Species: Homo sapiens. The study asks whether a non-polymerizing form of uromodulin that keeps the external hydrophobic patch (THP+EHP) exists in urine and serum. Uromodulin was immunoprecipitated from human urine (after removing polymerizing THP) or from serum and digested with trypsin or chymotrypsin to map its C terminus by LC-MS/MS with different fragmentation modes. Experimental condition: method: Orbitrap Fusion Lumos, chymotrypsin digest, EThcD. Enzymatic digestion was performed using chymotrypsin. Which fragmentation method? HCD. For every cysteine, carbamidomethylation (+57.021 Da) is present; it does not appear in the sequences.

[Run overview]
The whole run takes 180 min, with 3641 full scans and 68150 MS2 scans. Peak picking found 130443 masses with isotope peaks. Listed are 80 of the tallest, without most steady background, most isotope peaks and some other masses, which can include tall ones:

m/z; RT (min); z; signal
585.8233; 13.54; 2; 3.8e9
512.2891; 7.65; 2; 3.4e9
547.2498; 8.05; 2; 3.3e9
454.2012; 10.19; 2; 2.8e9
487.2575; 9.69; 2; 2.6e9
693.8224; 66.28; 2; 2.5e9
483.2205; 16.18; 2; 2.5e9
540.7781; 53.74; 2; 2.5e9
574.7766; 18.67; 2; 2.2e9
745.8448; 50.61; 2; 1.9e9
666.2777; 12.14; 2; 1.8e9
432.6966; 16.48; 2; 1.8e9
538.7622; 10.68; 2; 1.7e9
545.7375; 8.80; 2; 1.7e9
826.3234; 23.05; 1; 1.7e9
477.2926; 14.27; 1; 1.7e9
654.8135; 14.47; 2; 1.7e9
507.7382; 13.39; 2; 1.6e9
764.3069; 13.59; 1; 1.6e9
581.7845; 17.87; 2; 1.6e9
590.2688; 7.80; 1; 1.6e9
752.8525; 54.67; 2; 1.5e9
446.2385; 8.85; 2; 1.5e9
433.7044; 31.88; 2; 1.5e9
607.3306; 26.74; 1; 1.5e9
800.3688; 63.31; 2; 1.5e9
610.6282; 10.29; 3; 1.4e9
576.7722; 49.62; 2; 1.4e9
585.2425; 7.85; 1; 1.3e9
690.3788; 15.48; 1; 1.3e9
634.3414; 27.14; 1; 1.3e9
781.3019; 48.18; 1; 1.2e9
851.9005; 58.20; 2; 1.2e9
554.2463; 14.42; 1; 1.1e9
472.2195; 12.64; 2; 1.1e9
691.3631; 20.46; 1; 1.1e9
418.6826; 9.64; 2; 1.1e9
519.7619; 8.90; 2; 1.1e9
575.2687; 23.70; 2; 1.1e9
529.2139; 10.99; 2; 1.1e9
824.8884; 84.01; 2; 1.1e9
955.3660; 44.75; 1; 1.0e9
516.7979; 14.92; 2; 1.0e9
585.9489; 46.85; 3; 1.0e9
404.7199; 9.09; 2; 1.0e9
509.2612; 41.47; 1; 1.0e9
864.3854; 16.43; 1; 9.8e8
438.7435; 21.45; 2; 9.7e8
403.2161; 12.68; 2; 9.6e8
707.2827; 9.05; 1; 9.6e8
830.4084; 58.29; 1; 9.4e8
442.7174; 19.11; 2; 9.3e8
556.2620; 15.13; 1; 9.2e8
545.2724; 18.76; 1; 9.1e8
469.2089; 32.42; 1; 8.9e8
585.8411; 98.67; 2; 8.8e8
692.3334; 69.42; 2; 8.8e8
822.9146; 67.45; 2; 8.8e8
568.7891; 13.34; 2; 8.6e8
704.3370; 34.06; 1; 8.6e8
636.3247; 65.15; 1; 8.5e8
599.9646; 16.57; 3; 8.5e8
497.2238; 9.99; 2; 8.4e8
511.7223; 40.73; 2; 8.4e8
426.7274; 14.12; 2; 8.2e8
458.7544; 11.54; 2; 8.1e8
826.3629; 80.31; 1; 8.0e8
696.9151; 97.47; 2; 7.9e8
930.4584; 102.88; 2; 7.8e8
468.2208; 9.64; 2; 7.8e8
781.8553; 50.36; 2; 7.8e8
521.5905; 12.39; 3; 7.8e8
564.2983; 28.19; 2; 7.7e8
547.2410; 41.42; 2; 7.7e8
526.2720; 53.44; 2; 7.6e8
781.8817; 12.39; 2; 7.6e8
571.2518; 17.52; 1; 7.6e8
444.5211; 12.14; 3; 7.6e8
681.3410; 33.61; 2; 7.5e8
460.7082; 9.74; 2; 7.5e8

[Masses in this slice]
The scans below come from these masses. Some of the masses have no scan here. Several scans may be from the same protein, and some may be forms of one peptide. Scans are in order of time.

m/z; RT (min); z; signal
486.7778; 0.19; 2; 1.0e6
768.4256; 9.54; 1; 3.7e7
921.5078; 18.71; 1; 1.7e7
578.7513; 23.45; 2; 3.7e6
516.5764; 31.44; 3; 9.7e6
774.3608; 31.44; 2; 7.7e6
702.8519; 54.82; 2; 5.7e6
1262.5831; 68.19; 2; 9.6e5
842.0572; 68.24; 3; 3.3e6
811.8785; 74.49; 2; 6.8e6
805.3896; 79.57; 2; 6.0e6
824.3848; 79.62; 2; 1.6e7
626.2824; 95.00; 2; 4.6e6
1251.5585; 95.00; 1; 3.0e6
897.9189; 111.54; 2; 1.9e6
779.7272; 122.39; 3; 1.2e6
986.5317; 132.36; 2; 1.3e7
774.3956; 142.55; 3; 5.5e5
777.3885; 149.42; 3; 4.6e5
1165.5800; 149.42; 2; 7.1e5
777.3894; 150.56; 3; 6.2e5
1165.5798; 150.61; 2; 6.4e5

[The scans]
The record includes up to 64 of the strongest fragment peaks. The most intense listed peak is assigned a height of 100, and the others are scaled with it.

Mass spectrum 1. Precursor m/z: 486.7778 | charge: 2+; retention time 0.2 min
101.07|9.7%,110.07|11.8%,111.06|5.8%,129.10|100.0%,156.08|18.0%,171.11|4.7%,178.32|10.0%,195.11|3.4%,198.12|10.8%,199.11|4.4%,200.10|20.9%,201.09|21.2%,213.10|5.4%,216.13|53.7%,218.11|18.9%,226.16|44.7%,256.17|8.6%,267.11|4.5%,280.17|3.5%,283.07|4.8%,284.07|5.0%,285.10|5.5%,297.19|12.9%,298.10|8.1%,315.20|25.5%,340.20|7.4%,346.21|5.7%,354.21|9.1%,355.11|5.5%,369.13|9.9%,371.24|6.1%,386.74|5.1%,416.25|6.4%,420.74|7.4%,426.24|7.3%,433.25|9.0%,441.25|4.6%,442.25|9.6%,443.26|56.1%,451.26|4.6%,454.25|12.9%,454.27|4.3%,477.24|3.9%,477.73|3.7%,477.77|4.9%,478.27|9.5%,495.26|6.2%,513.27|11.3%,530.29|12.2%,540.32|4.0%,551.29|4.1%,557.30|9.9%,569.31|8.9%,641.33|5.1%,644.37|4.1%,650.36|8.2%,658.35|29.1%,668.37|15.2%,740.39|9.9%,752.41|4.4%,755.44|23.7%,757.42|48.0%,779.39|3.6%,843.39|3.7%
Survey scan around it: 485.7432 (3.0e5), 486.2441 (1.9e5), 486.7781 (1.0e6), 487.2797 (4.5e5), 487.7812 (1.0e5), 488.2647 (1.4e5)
What it could be:
* SKVTNPKQA	0.99
Source protein: Alpha-1-antichymotrypsin (SERPINA3, P01011)
Peaks accounted for: {"101.07": "immonium Q", "198.12": "b2-H2O", "199.11": "b2-NH3", "200.10": "y2-H2O", "201.09": "y2-NH3", "216.13": "b2", "218.11": "y2", "226.16": "internal PK", "297.19": "b3-H2O", "315.20": "b3", "340.20": "internal NPK", "346.21": "y3", "354.21": "internal PKQ", "416.25": "b4", "426.24": "y4-NH3", "433.25": "b8-H2O++", "441.25": "internal TNPK", "442.25": "b8++", "443.26": "y4", "477.77": "precursor-H2O++", "478.27": "precursor-NH3++", "513.27": "b5-NH3", "530.29": "b5", "557.30": "y5", "641.33": "y6-NH3", "658.35": "y6", "740.39": "y7-NH3", "755.44": "b7", "757.42": "y7"}

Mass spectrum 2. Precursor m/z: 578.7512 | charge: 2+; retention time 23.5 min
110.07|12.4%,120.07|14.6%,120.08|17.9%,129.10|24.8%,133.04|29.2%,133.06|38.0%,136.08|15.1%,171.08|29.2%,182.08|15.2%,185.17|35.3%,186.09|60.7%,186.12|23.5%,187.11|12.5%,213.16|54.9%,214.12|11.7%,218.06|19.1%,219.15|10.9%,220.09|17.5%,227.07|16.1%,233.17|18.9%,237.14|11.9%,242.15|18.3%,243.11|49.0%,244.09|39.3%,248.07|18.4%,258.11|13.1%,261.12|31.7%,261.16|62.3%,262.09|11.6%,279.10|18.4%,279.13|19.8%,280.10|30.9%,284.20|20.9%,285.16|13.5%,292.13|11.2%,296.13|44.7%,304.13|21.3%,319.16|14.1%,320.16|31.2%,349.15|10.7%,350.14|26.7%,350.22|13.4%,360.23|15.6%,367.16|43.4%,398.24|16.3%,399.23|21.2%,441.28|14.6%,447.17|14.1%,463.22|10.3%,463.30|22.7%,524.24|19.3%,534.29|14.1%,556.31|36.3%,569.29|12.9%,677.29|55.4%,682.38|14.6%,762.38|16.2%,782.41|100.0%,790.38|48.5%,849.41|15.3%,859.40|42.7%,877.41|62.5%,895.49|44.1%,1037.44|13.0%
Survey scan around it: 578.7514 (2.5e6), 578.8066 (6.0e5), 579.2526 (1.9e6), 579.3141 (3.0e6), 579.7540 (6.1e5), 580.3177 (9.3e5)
What it could be:
* FRDEELSCT	0.99
Source protein: Alpha-1-antichymotrypsin (SERPINA3, P01011)
Peaks accounted for: {"120.07": "y1", "120.08": "immonium F", "133.04": "immonium C(cam)", "262.09": "y2-H2O", "280.10": "y2", "677.29": "b5", "762.38": "a6", "790.38": "b6", "849.41": "a7", "859.40": "b7-H2O", "877.41": "b7", "1037.44": "b8"}

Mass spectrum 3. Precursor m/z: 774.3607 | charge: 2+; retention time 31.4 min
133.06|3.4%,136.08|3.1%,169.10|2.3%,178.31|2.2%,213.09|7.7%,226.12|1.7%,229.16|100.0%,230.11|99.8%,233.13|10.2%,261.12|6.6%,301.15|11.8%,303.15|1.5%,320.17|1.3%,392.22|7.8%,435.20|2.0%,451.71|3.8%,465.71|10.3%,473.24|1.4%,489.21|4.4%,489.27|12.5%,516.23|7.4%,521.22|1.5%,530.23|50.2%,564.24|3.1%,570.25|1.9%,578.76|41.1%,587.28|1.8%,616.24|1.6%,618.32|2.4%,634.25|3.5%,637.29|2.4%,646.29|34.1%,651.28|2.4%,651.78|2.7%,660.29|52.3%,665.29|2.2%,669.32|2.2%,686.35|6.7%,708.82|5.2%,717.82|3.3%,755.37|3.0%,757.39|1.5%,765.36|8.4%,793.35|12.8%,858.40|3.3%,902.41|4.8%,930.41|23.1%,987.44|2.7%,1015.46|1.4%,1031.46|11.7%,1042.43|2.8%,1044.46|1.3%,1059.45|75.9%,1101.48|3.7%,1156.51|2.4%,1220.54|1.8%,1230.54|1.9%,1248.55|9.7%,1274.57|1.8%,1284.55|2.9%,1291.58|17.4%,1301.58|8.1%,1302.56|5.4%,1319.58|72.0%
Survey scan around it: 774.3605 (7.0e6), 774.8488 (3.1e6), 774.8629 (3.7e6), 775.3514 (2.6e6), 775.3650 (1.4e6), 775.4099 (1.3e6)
What it could be:
* YRN(+0.98)ETQHEPYPL	0.99
Source protein: Prostatic acid phosphatase (ACP3, P15309)
Peaks accounted for: {"136.08": "immonium Y", "229.16": "y2", "230.11": "internal TQ", "233.13": "internal PY-CO", "261.12": "internal PY", "303.15": "b2-NH3", "320.17": "b2", "392.22": "y3", "435.20": "b3", "465.71": "b7++", "489.27": "y4", "521.22": "b8-H2O++", "530.23": "b8++", "564.24": "b4", "570.25": "b9-NH3++", "578.76": "b9++", "618.32": "y5", "651.28": "b10-H2O++", "651.78": "b10-H2O++ isotope", "660.29": "b10++", "665.29": "b5", "708.82": "b11++", "755.37": "y6", "765.36": "precursor-H2O++", "793.35": "b6", "902.41": "a7", "930.41": "b7", "1031.46": "a8", "1042.43": "b8-NH3", "1059.45": "b8", "1156.51": "b9", "1291.58": "a10", "1319.58": "b10"}

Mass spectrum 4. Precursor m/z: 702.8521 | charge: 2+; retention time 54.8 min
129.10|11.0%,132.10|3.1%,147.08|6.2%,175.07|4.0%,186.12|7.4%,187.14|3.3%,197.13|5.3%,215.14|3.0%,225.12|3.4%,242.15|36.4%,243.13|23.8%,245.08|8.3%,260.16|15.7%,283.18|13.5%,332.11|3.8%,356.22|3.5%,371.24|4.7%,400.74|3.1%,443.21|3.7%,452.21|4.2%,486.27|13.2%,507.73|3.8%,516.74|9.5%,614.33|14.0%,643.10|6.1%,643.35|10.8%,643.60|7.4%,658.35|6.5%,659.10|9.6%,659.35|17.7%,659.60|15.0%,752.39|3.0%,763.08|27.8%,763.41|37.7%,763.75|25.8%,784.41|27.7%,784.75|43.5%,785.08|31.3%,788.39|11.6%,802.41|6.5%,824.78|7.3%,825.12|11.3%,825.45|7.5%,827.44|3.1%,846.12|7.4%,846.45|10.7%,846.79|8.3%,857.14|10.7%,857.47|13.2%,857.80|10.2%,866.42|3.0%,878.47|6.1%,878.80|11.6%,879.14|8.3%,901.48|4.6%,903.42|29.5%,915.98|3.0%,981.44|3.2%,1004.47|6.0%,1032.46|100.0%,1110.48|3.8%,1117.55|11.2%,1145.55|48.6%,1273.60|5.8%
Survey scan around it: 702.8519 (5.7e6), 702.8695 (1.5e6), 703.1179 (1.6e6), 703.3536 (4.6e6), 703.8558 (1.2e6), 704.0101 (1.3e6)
What it could be:
* RTLN(+0.98)QSSDELQL	0.99
Source protein: Alpha-1-antichymotrypsin (SERPINA3, P01011)
Peaks accounted for: {"132.10": "y1", "242.15": "y2-H2O", "243.13": "y2-NH3", "260.16": "y2", "332.11": "internal SDE", "356.22": "y3-NH3", "371.24": "b3", "443.21": "b8-H2O++", "452.21": "b8++", "486.27": "b4", "507.73": "b9-H2O++", "516.74": "b9++", "614.33": "b5", "788.39": "b7", "903.42": "b8", "1004.47": "a9", "1032.46": "b9", "1117.55": "a10", "1145.55": "b10", "1273.60": "b11"}

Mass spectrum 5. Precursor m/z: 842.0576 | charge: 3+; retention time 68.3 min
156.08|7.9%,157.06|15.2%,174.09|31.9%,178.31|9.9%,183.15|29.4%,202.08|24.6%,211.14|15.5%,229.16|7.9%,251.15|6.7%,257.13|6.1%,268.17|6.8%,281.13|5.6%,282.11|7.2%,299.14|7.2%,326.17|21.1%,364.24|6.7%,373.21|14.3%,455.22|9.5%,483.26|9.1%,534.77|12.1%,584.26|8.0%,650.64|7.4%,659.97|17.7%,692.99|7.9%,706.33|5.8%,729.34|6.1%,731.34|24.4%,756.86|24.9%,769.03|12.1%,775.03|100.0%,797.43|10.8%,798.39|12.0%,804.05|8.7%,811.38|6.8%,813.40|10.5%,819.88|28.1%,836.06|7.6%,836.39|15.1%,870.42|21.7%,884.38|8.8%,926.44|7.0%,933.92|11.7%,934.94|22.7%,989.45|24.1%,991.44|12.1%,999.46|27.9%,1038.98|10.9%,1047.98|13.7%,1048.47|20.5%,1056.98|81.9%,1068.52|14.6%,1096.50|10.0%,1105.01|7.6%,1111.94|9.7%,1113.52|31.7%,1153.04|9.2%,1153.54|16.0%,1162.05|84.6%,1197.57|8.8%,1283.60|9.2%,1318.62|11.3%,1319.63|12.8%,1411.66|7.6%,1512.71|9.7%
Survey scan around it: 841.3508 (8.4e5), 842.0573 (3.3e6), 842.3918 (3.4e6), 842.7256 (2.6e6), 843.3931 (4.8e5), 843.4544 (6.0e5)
What it could be:
* NSPLDEENLTQENQDRGTHVDL	0.99
Source protein: Alpha-1-antichymotrypsin (SERPINA3, P01011)
Peaks accounted for: {"174.09": "a2", "183.15": "internal PL-CO", "202.08": "b2", "211.14": "internal PL", "281.13": "b3-H2O", "282.11": "b3-NH3", "299.14": "b3", "326.17": "internal PLD", "455.22": "internal PLDE", "483.26": "y4", "584.26": "internal PLDEE", "706.33": "y12++", "756.86": "y13++", "775.03": "y20+++", "797.43": "y7", "804.05": "y21+++", "813.40": "y14++", "836.06": "precursor-H2O+++", "836.39": "precursor-NH3+++", "870.42": "y15++", "926.44": "y16-NH3++", "933.92": "b16-NH3++", "934.94": "y16++", "999.46": "y17++", "1047.98": "y18-H2O++", "1048.47": "y18-NH3++", "1056.98": "y18++", "1105.01": "y19-NH3++", "1153.04": "y20-H2O++", "1153.54": "y20-NH3++", "1162.05": "y20++", "1283.60": "y11", "1411.66": "y12", "1512.71": "y13"}

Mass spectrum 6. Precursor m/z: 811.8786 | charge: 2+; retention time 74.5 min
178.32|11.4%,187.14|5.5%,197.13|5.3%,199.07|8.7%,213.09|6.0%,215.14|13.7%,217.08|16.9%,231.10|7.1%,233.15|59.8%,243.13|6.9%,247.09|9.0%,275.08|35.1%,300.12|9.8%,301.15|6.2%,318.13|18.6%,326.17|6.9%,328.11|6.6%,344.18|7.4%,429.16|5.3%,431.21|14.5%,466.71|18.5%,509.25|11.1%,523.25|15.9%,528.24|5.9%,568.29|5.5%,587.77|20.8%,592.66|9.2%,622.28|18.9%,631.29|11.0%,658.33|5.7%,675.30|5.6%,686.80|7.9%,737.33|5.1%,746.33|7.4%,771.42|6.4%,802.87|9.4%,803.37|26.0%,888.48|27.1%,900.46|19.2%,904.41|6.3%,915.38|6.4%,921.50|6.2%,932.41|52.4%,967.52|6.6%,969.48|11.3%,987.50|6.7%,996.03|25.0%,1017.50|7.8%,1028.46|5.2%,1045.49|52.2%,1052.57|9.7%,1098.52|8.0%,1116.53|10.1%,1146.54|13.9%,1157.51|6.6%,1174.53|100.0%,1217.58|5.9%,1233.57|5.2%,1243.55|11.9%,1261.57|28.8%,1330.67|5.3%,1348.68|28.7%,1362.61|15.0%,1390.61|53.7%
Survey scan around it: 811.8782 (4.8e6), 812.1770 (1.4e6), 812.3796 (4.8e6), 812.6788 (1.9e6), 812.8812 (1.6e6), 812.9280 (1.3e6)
What it could be:
* NCPRFQELESETL	0.99
Source protein: Prostatic acid phosphatase (ACP3, P15309)
Peaks accounted for: {"199.07": "internal ES-H2O", "213.09": "internal ET-H2O", "215.14": "y2-H2O", "217.08": "internal ES", "231.10": "internal ET", "233.15": "y2", "243.13": "internal EL", "247.09": "a2", "275.08": "b2", "300.12": "internal SET-H2O", "318.13": "internal SET", "344.18": "y3-H2O", "431.21": "y4-H2O", "466.71": "b7++", "523.25": "b8++", "528.24": "b4", "587.77": "b9++", "622.28": "b10-H2O++", "631.29": "b10++", "658.33": "internal PRFQE", "675.30": "b5", "686.80": "b11-H2O++", "737.33": "b12-H2O++", "746.33": "b12++", "771.42": "internal PRFQEL", "802.87": "precursor-H2O++", "803.37": "b6", "904.41": "a7", "915.38": "b7-NH3", "932.41": "b7", "1017.50": "a8", "1028.46": "b8-NH3", "1045.49": "b8", "1146.54": "a9", "1157.51": "b9-NH3", "1174.53": "b9", "1233.57": "a10", "1243.55": "b10-H2O", "1261.57": "b10", "1330.67": "y11-H2O", "1348.68": "y11", "1362.61": "a11", "1390.61": "b11"}

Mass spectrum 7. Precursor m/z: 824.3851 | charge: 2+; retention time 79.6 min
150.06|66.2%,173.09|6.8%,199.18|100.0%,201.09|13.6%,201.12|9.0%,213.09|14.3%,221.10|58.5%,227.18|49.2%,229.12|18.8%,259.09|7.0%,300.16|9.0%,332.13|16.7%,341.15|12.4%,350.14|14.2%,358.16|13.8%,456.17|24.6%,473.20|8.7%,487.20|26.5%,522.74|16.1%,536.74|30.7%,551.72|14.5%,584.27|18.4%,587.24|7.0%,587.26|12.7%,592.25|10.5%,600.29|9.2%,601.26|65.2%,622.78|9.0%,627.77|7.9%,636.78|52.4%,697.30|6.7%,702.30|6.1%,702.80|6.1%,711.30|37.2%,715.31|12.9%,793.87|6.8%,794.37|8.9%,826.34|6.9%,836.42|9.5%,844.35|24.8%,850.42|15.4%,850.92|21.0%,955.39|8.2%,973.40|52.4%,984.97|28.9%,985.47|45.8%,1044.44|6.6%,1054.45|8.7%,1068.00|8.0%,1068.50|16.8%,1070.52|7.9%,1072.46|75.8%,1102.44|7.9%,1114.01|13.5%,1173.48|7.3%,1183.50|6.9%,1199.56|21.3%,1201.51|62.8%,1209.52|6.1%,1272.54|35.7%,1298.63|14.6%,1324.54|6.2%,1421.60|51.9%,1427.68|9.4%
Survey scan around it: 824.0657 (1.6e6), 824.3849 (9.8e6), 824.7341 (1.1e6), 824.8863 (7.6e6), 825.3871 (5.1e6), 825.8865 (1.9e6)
What it could be:
* PDQDKMEEVEAMLL	0.90
Peaks accounted for: {"173.09": "internal EA-CO", "201.09": "internal EA", "201.12": "internal EV-CO", "213.09": "b2", "227.18": "y2-H2O", "229.12": "internal EV", "259.09": "internal EE", "300.16": "internal VEA", "332.13": "internal EAM", "341.15": "b3", "358.16": "internal EEV", "456.17": "b4", "487.20": "b8++", "536.74": "b9++", "584.27": "b5", "592.25": "b10-H2O++", "601.26": "b10++", "627.77": "b11-H2O++", "636.78": "b11++", "697.30": "b6-H2O", "702.30": "b12++", "702.80": "b12++ isotope", "715.31": "b6", "826.34": "b7-H2O", "844.35": "b7", "955.39": "b8-H2O", "973.40": "b8", "1054.45": "b9-H2O", "1072.46": "b9", "1183.50": "b10-H2O", "1201.51": "b10", "1272.54": "b11"}

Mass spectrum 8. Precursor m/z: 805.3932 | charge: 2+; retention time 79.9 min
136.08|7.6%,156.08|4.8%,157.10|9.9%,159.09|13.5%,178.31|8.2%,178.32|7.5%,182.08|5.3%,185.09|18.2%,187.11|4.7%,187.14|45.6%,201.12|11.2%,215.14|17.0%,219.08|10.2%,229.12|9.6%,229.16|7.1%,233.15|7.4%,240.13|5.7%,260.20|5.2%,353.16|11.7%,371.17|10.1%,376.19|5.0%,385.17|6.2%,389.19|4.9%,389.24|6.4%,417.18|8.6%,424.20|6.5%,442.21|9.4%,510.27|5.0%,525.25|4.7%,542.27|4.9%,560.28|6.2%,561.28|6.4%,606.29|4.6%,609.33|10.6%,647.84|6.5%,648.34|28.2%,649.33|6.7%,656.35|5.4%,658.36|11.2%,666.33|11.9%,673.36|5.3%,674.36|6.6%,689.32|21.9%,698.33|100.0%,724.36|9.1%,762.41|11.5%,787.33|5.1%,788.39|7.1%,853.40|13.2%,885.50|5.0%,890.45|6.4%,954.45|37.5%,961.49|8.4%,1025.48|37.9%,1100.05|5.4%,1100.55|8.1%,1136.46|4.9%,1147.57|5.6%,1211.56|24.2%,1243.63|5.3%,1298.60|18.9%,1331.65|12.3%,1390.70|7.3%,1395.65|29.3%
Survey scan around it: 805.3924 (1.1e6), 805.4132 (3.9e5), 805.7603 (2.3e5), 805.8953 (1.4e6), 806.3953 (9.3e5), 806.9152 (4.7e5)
What it could be:
* TLPSWATEDTM(+15.99)TKL	0.99
Source protein: Prostatic acid phosphatase (ACP3, P15309)
Peaks accounted for: {"157.10": "internal PS-CO", "159.09": "immonium W", "185.09": "internal PS", "187.14": "a2", "215.14": "b2", "260.20": "y2", "353.16": "internal PSW-H2O", "371.17": "internal PSW", "442.21": "internal PSWA", "606.29": "y10++", "609.33": "y5", "666.33": "y12-CH4SO++", "689.32": "y12-H2O++", "698.33": "y12++", "724.36": "y6", "853.40": "y7", "890.45": "y8-CH4SO", "954.45": "y8", "961.49": "y9-CH4SO", "1025.48": "y9", "1147.57": "y10-CH4SO", "1211.56": "y10", "1298.60": "y11", "1331.65": "y12-CH4SO", "1395.65": "y12"}

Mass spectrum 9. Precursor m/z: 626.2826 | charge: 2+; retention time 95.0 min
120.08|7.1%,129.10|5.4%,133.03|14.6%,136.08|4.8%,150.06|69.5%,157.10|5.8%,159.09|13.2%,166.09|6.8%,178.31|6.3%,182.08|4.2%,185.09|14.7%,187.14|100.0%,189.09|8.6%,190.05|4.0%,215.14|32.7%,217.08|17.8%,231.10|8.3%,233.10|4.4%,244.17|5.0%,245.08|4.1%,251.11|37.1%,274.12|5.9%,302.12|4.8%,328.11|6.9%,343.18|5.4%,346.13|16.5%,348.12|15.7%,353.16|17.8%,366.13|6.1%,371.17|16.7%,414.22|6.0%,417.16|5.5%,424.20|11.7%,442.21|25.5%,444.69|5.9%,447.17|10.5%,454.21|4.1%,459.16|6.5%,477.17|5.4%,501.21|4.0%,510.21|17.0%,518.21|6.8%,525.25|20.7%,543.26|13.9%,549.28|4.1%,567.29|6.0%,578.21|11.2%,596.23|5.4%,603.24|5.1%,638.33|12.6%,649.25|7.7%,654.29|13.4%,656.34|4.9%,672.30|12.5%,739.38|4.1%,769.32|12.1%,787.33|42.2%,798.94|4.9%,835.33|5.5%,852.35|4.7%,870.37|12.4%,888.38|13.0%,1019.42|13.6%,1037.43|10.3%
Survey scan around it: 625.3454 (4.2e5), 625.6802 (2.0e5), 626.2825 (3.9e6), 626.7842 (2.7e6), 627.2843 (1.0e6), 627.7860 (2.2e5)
Compared with scan 8, this peptide measures about 358.22 Da lighter. Recurring here: that scan's b2. Shifted by that mass: that scan's y5 to 251.11 (y2 here), y6 to 366.13 (y3 here), y8 to 596.23 (y5 here), y12 to 1037.43 (y9 here).
What it could be:
* TLPSWATEDTM	0.99
Source protein: Prostatic acid phosphatase (ACP3, P15309)
Peaks accounted for: {"150.06": "y1", "157.10": "internal PS-CO", "159.09": "immonium W", "185.09": "internal PS", "187.14": "a2", "189.09": "internal DT-CO", "215.14": "b2", "217.08": "internal DT", "231.10": "internal TE", "233.10": "y2-H2O", "245.08": "internal ED", "251.11": "y2", "274.12": "internal SW", "328.11": "internal TED-H2O", "346.13": "internal TED", "348.12": "y3-H2O", "353.16": "internal PSW-H2O", "366.13": "y3", "371.17": "internal PSW", "417.16": "internal ATED", "442.21": "internal PSWA", "447.17": "internal TEDT", "477.17": "y4-H2O", "543.26": "internal PSWAT", "567.29": "b5-H2O", "578.21": "y5-H2O", "596.23": "y5", "638.33": "b6-H2O", "649.25": "y6-H2O", "656.34": "b6", "672.30": "internal PSWATE", "739.38": "b7-H2O", "835.33": "y7-H2O", "1019.42": "y9-H2O", "1037.43": "y9"}

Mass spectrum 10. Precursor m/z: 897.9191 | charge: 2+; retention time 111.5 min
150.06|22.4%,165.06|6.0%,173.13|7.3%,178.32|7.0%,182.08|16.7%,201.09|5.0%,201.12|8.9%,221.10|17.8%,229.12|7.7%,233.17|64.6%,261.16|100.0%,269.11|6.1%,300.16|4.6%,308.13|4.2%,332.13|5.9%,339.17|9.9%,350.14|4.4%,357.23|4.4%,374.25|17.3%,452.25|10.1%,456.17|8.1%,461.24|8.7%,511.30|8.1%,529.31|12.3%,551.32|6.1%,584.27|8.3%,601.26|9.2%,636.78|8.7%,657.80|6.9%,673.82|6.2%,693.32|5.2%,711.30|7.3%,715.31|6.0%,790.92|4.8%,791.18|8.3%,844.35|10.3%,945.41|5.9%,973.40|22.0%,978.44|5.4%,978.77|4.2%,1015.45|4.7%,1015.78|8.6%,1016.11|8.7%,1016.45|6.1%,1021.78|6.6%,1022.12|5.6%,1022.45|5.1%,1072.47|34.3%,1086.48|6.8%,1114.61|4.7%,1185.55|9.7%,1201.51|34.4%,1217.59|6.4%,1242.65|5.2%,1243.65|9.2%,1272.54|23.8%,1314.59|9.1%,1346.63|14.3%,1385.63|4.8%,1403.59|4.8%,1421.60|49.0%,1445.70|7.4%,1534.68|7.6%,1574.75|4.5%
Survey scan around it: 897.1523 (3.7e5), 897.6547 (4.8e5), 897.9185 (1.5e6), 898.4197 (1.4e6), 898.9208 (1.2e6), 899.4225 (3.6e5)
What it could be:
* FILPDQDKMEEVEAM	0.99
Source protein: Alpha-1-antichymotrypsin (SERPINA3, P01011)
Peaks accounted for: {"150.06": "y1", "201.09": "internal EA", "201.12": "internal EV-CO", "221.10": "y2", "229.12": "internal EV", "233.17": "a2", "261.16": "b2", "300.16": "internal VEA", "332.13": "y3-H2O", "350.14": "y3", "374.25": "b3", "456.17": "internal PDQD", "584.27": "internal PDQDK", "673.82": "b11++", "711.30": "y12++", "715.31": "internal PDQDKM", "1217.59": "b10", "1346.63": "b11", "1403.59": "y12-H2O", "1421.60": "y12", "1445.70": "b12", "1534.68": "y13", "1574.75": "b13"}

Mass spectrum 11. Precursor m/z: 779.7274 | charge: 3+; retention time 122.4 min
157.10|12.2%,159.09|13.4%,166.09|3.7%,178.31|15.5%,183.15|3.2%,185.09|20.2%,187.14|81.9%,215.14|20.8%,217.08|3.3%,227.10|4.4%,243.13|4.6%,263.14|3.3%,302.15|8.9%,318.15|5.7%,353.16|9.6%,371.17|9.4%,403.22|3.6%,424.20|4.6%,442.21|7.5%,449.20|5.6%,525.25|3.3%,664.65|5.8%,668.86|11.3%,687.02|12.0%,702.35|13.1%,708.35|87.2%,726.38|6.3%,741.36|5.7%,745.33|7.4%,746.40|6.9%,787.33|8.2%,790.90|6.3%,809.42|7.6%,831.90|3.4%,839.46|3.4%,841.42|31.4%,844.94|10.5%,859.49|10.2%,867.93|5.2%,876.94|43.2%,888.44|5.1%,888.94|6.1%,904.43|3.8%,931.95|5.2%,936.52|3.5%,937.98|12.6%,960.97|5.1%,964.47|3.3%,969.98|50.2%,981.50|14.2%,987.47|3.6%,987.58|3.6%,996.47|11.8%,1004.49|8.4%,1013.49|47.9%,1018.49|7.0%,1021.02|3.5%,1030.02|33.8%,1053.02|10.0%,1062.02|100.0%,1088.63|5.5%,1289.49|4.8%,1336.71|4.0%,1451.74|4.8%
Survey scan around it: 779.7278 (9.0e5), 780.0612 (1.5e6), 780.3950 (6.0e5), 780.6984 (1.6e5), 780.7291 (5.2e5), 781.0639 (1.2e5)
Against scan 8, the neutral mass is about 727.39 Da heavier. The peaks in common include that scan's b2. Shifted by that mass, divided by the ion's charge: scan 8's y2 to 987.58 (y8 here), y5 to 1336.71 (y11 here), y6 to 1451.74 (y12 here), y10++ to 969.98 (y16++ here), y12++ to 1062.02 (y18++ here).
What it could be:
* TLPSWATEDTM(+15.99)TKLRELSEL	0.99
Source protein: Prostatic acid phosphatase (ACP3, P15309)
Peaks accounted for: {"157.10": "internal PS-CO", "159.09": "immonium W", "185.09": "internal PS", "187.14": "a2", "215.14": "b2", "217.08": "internal DT", "243.13": "y2-H2O", "353.16": "internal PSW-H2O", "371.17": "internal PSW", "442.21": "internal PSWA", "668.86": "y11++", "708.35": "y18+++", "726.38": "y12++", "746.40": "y6", "790.90": "y13++", "809.42": "y14-CH4SO++", "841.42": "y14++", "844.94": "y15-CH4SO++", "859.49": "y7", "867.93": "y15-H2O++", "876.94": "y15++", "937.98": "y16-CH4SO++", "960.97": "y16-H2O++", "969.98": "y16++", "981.50": "y17-CH4SO++", "987.58": "y8", "1004.49": "y17-H2O++", "1013.49": "y17++", "1030.02": "b18-H2O++", "1053.02": "y18-H2O++", "1062.02": "y18++", "1088.63": "y9", "1336.71": "y11", "1451.74": "y12"}

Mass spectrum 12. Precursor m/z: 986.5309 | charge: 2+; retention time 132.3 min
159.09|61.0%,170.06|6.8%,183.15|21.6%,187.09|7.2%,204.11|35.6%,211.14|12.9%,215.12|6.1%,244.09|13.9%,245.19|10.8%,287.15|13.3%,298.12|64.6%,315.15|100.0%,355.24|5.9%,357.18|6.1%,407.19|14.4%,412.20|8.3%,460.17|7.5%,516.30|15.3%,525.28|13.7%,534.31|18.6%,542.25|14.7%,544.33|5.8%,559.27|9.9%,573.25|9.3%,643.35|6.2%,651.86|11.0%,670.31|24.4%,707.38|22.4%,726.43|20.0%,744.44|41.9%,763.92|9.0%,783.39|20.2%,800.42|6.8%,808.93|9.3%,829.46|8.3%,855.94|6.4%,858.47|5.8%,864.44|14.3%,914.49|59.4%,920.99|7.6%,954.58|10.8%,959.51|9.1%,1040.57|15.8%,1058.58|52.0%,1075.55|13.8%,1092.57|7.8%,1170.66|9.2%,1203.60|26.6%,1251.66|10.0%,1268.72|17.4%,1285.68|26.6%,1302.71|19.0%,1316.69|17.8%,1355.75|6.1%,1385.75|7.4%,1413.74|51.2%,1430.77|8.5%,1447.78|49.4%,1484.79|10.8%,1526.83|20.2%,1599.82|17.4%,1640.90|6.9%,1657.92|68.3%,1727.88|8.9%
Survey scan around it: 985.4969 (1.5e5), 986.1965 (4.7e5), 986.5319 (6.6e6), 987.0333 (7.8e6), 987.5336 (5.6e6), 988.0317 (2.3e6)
What it could be:
* WQPIPVHTVPLSEDQLL	0.99
Source protein: Prostatic acid phosphatase (ACP3, P15309)
Peaks accounted for: {"159.09": "immonium W", "183.15": "internal PI-CO", "211.14": "internal PI", "244.09": "internal DQ", "245.19": "y2", "287.15": "a2", "298.12": "b2-NH3", "315.15": "b2", "355.24": "y3-H2O", "357.18": "internal DQL", "412.20": "b3", "460.17": "internal SEDQ", "525.28": "b4", "534.31": "internal PVHTV", "542.25": "internal PLSED", "544.33": "internal PIPVH", "670.31": "internal PLSEDQ", "800.42": "b14++", "829.46": "y15++", "855.94": "b15-NH3++", "858.47": "b7", "864.44": "b15++", "914.49": "y8", "920.99": "b16++", "959.51": "b8", "1040.57": "b9-H2O", "1058.58": "b9", "1251.66": "y11", "1268.72": "b11", "1355.75": "b12", "1430.77": "y13-NH3", "1447.78": "y13", "1484.79": "b13", "1599.82": "b14", "1640.90": "y15-NH3", "1657.92": "y15", "1727.88": "b15"}

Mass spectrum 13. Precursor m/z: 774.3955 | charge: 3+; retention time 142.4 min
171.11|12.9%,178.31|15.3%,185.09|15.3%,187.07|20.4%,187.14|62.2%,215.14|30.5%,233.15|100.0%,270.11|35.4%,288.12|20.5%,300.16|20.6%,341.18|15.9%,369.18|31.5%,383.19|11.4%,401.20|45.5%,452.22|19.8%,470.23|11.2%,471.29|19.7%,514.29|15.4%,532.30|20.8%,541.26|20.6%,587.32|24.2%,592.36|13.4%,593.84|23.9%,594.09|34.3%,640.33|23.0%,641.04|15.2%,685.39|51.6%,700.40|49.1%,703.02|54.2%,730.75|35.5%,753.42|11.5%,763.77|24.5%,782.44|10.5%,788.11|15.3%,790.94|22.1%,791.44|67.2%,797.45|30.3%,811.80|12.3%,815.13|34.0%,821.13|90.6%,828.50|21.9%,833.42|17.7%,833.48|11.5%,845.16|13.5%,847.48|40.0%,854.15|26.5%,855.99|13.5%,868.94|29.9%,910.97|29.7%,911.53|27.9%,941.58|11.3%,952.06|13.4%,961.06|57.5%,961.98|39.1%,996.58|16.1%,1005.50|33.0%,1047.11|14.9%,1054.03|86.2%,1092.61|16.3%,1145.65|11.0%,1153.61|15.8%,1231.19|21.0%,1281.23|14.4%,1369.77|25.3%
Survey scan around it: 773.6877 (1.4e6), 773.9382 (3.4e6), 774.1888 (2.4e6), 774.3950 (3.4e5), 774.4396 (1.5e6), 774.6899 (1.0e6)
Against scan 11, this peptide measures about 16.00 Da lighter. The peaks in common include scan 11's b2. Moved by the same mass, divided by the ion's charge: that scan's y14++ to 833.42, y15++ to 868.94, y16++ to 961.98, y17++ to 1005.50, y18++ to 1054.03.
What it could be:
* TLPSWATEDTMTKLRELSEL	0.90
Source protein: Prostatic acid phosphatase (ACP3, P15309)
Peaks accounted for: {"187.14": "a2", "215.14": "b2", "703.02": "y18+++", "833.42": "y14++", "868.94": "y15++", "961.98": "y16++", "1005.50": "y17++", "1054.03": "y18++"}

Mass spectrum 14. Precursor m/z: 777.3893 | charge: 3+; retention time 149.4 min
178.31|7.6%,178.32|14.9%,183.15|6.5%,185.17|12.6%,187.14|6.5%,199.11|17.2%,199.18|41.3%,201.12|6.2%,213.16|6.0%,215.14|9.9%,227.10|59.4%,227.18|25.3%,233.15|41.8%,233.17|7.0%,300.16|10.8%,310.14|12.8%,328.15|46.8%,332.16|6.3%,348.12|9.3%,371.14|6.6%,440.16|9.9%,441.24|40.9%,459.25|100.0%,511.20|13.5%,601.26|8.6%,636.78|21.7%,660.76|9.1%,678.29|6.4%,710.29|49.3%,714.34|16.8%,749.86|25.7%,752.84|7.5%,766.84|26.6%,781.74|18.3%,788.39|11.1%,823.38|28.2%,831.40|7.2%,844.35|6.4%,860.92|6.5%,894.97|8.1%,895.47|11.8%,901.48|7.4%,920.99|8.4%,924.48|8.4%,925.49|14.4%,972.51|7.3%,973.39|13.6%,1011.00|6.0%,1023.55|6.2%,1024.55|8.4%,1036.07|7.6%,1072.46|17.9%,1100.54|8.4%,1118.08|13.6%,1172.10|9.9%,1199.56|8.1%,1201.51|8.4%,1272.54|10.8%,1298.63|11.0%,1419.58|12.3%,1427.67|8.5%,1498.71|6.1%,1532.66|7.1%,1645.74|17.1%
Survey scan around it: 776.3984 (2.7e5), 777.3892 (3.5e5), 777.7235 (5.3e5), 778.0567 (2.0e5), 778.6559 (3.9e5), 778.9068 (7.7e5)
What it could be:
* ILPDQDKMEEVEAM(+15.99)LLPETL	0.90
Source protein: Alpha-1-antichymotrypsin (SERPINA3, P01011)
Peaks accounted for: {"199.18": "a2", "215.14": "y2-H2O", "227.18": "b2", "233.15": "y2", "300.16": "internal VEA", "310.14": "internal PET-H2O", "328.15": "internal PET", "332.16": "internal AM(+15.99)L", "348.12": "internal EAM(+15.99)", "441.24": "y4-H2O", "459.25": "y4", "714.34": "b12++", "749.86": "b13++", "823.38": "b14++", "1199.56": "b10", "1298.63": "b11", "1427.67": "b12", "1498.71": "b13", "1645.74": "b14"}

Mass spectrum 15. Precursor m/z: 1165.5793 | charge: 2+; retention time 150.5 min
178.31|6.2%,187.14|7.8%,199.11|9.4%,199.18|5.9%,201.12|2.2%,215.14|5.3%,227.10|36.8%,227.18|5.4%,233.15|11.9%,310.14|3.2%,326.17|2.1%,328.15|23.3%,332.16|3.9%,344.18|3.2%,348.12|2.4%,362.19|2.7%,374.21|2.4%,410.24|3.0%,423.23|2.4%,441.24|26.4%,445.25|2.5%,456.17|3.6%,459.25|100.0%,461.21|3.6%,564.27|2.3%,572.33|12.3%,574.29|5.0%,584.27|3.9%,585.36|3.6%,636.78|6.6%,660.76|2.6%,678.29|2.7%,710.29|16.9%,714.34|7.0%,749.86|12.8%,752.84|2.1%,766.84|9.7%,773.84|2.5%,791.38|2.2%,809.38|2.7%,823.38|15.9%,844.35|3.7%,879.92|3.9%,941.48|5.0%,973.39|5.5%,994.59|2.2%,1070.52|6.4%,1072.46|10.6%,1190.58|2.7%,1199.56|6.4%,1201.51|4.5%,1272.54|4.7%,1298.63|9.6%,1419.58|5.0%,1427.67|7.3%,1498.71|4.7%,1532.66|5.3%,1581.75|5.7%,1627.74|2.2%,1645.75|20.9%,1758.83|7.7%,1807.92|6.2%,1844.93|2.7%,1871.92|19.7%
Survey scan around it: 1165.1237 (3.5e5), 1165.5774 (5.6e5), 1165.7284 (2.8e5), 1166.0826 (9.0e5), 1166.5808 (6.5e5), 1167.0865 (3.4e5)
The same neutral mass as scan 14, at another charge. Recurring here: scan 14's b12, b12++, b13, b13++, b14, b14++, y2 and y4.
What it could be:
* ILPDQDKMEEVEAM(+15.99)LLPETL	0.99
Source protein: Alpha-1-antichymotrypsin (SERPINA3, P01011)
Peaks accounted for: {"199.11": "internal PE-CO", "199.18": "a2", "215.14": "y2-H2O", "227.10": "internal PE", "227.18": "b2", "233.15": "y2", "310.14": "internal PET-H2O", "326.17": "internal LPD", "328.15": "internal PET", "332.16": "internal AM(+15.99)L", "344.18": "y3-H2O", "348.12": "internal EAM(+15.99)", "362.19": "y3", "374.21": "internal M(+15.99)LL", "441.24": "y4-H2O", "445.25": "internal AM(+15.99)LL", "456.17": "internal PDQD", "459.25": "y4", "461.21": "internal EAM(+15.99)L", "572.33": "y5", "584.27": "internal PDQDK", "714.34": "b12++", "749.86": "b13++", "823.38": "b14++", "879.92": "b15++", "941.48": "b8", "1070.52": "b9", "1199.56": "b10", "1298.63": "b11", "1427.67": "b12", "1498.71": "b13", "1581.75": "b14-CH4SO", "1627.74": "b14-H2O", "1645.75": "b14", "1758.83": "b15", "1807.92": "b16-CH4SO", "1871.92": "b16"}

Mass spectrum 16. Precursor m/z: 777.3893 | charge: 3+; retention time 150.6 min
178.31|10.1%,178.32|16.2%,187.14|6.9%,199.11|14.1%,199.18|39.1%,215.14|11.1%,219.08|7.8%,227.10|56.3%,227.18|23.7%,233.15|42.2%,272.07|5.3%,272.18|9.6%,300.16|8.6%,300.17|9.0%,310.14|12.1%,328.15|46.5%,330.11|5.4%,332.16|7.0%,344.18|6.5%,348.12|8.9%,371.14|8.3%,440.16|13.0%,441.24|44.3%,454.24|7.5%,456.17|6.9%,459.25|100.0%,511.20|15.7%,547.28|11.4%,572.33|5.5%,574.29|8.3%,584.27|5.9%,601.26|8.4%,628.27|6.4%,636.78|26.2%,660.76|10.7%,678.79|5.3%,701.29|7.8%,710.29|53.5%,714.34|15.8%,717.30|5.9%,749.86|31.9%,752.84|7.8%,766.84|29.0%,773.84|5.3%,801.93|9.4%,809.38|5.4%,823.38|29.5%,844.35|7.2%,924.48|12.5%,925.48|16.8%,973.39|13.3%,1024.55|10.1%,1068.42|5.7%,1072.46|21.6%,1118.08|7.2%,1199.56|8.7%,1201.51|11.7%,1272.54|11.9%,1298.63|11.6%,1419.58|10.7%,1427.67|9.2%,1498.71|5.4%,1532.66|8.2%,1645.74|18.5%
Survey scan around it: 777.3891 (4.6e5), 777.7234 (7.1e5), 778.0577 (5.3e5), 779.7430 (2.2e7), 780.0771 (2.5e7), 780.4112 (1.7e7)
The same precursor as scan 14. Shared peaks include that scan's b12, b12++, b13, b13++, b14, b14++, y2 and y4.
What it could be:
* ILPDQDKMEEVEAM(+15.99)LLPETL	0.90
Source protein: Alpha-1-antichymotrypsin (SERPINA3, P01011)
Peaks accounted for: {"199.18": "a2", "215.14": "y2-H2O", "227.18": "b2", "233.15": "y2", "300.16": "internal VEA", "310.14": "internal PET-H2O", "328.15": "internal PET", "330.11": "internal EAM(+15.99)-H2O", "332.16": "internal AM(+15.99)L", "344.18": "y3-H2O", "348.12": "internal EAM(+15.99)", "441.24": "y4-H2O", "456.17": "internal PDQD", "459.25": "y4", "572.33": "y5", "584.27": "internal PDQDK", "714.34": "b12++", "749.86": "b13++", "823.38": "b14++", "1199.56": "b10", "1298.63": "b11", "1427.67": "b12", "1498.71": "b13", "1645.74": "b14"}

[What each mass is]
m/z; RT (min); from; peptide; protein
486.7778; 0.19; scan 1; SKVTNPKQA; SERPINA3
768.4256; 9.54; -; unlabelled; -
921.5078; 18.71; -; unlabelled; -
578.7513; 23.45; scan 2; FRDEELSCT; SERPINA3
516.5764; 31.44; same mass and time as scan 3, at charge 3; YRN(+0.98)ETQHEPYPL; ACP3
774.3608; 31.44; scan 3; YRN(+0.98)ETQHEPYPL; ACP3
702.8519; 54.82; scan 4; RTLN(+0.98)QSSDELQL; SERPINA3
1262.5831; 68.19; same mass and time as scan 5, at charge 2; NSPLDEENLTQENQDRGTHVDL; SERPINA3
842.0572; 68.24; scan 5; NSPLDEENLTQENQDRGTHVDL; SERPINA3
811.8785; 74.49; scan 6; NCPRFQELESETL; ACP3
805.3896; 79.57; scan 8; TLPSWATEDTM(+15.99)TKL; ACP3
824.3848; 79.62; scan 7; PDQDKMEEVEAMLL; -
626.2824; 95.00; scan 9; TLPSWATEDTM; ACP3
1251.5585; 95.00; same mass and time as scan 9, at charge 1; TLPSWATEDTM; ACP3
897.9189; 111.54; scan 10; FILPDQDKMEEVEAM; SERPINA3
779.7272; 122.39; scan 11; TLPSWATEDTM(+15.99)TKLRELSEL; ACP3
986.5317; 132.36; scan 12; WQPIPVHTVPLSEDQLL; ACP3
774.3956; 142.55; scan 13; TLPSWATEDTMTKLRELSEL; ACP3
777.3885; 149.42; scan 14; ILPDQDKMEEVEAM(+15.99)LLPETL; SERPINA3
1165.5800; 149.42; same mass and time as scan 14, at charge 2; ILPDQDKMEEVEAM(+15.99)LLPETL; SERPINA3
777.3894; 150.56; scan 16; ILPDQDKMEEVEAM(+15.99)LLPETL; SERPINA3
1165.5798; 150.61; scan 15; ILPDQDKMEEVEAM(+15.99)LLPETL; SERPINA3

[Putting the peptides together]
- Scans 1, 2, 4, 5, 10, 14, 15 and 16: 6 peptides of Alpha-1-antichymotrypsin (SERPINA3, P01011). These scans cover residues 26-47, 124-135, 254-262, 276-296 and 415-423 of its 423 residues.
- Scans 3, 6, 8, 9, 11, 12 and 13: 6 peptides of Prostatic acid phosphatase (ACP3, P15309). These scans cover residues 138-154, 160-172, 222-241 and 331-342 of its 386 residues.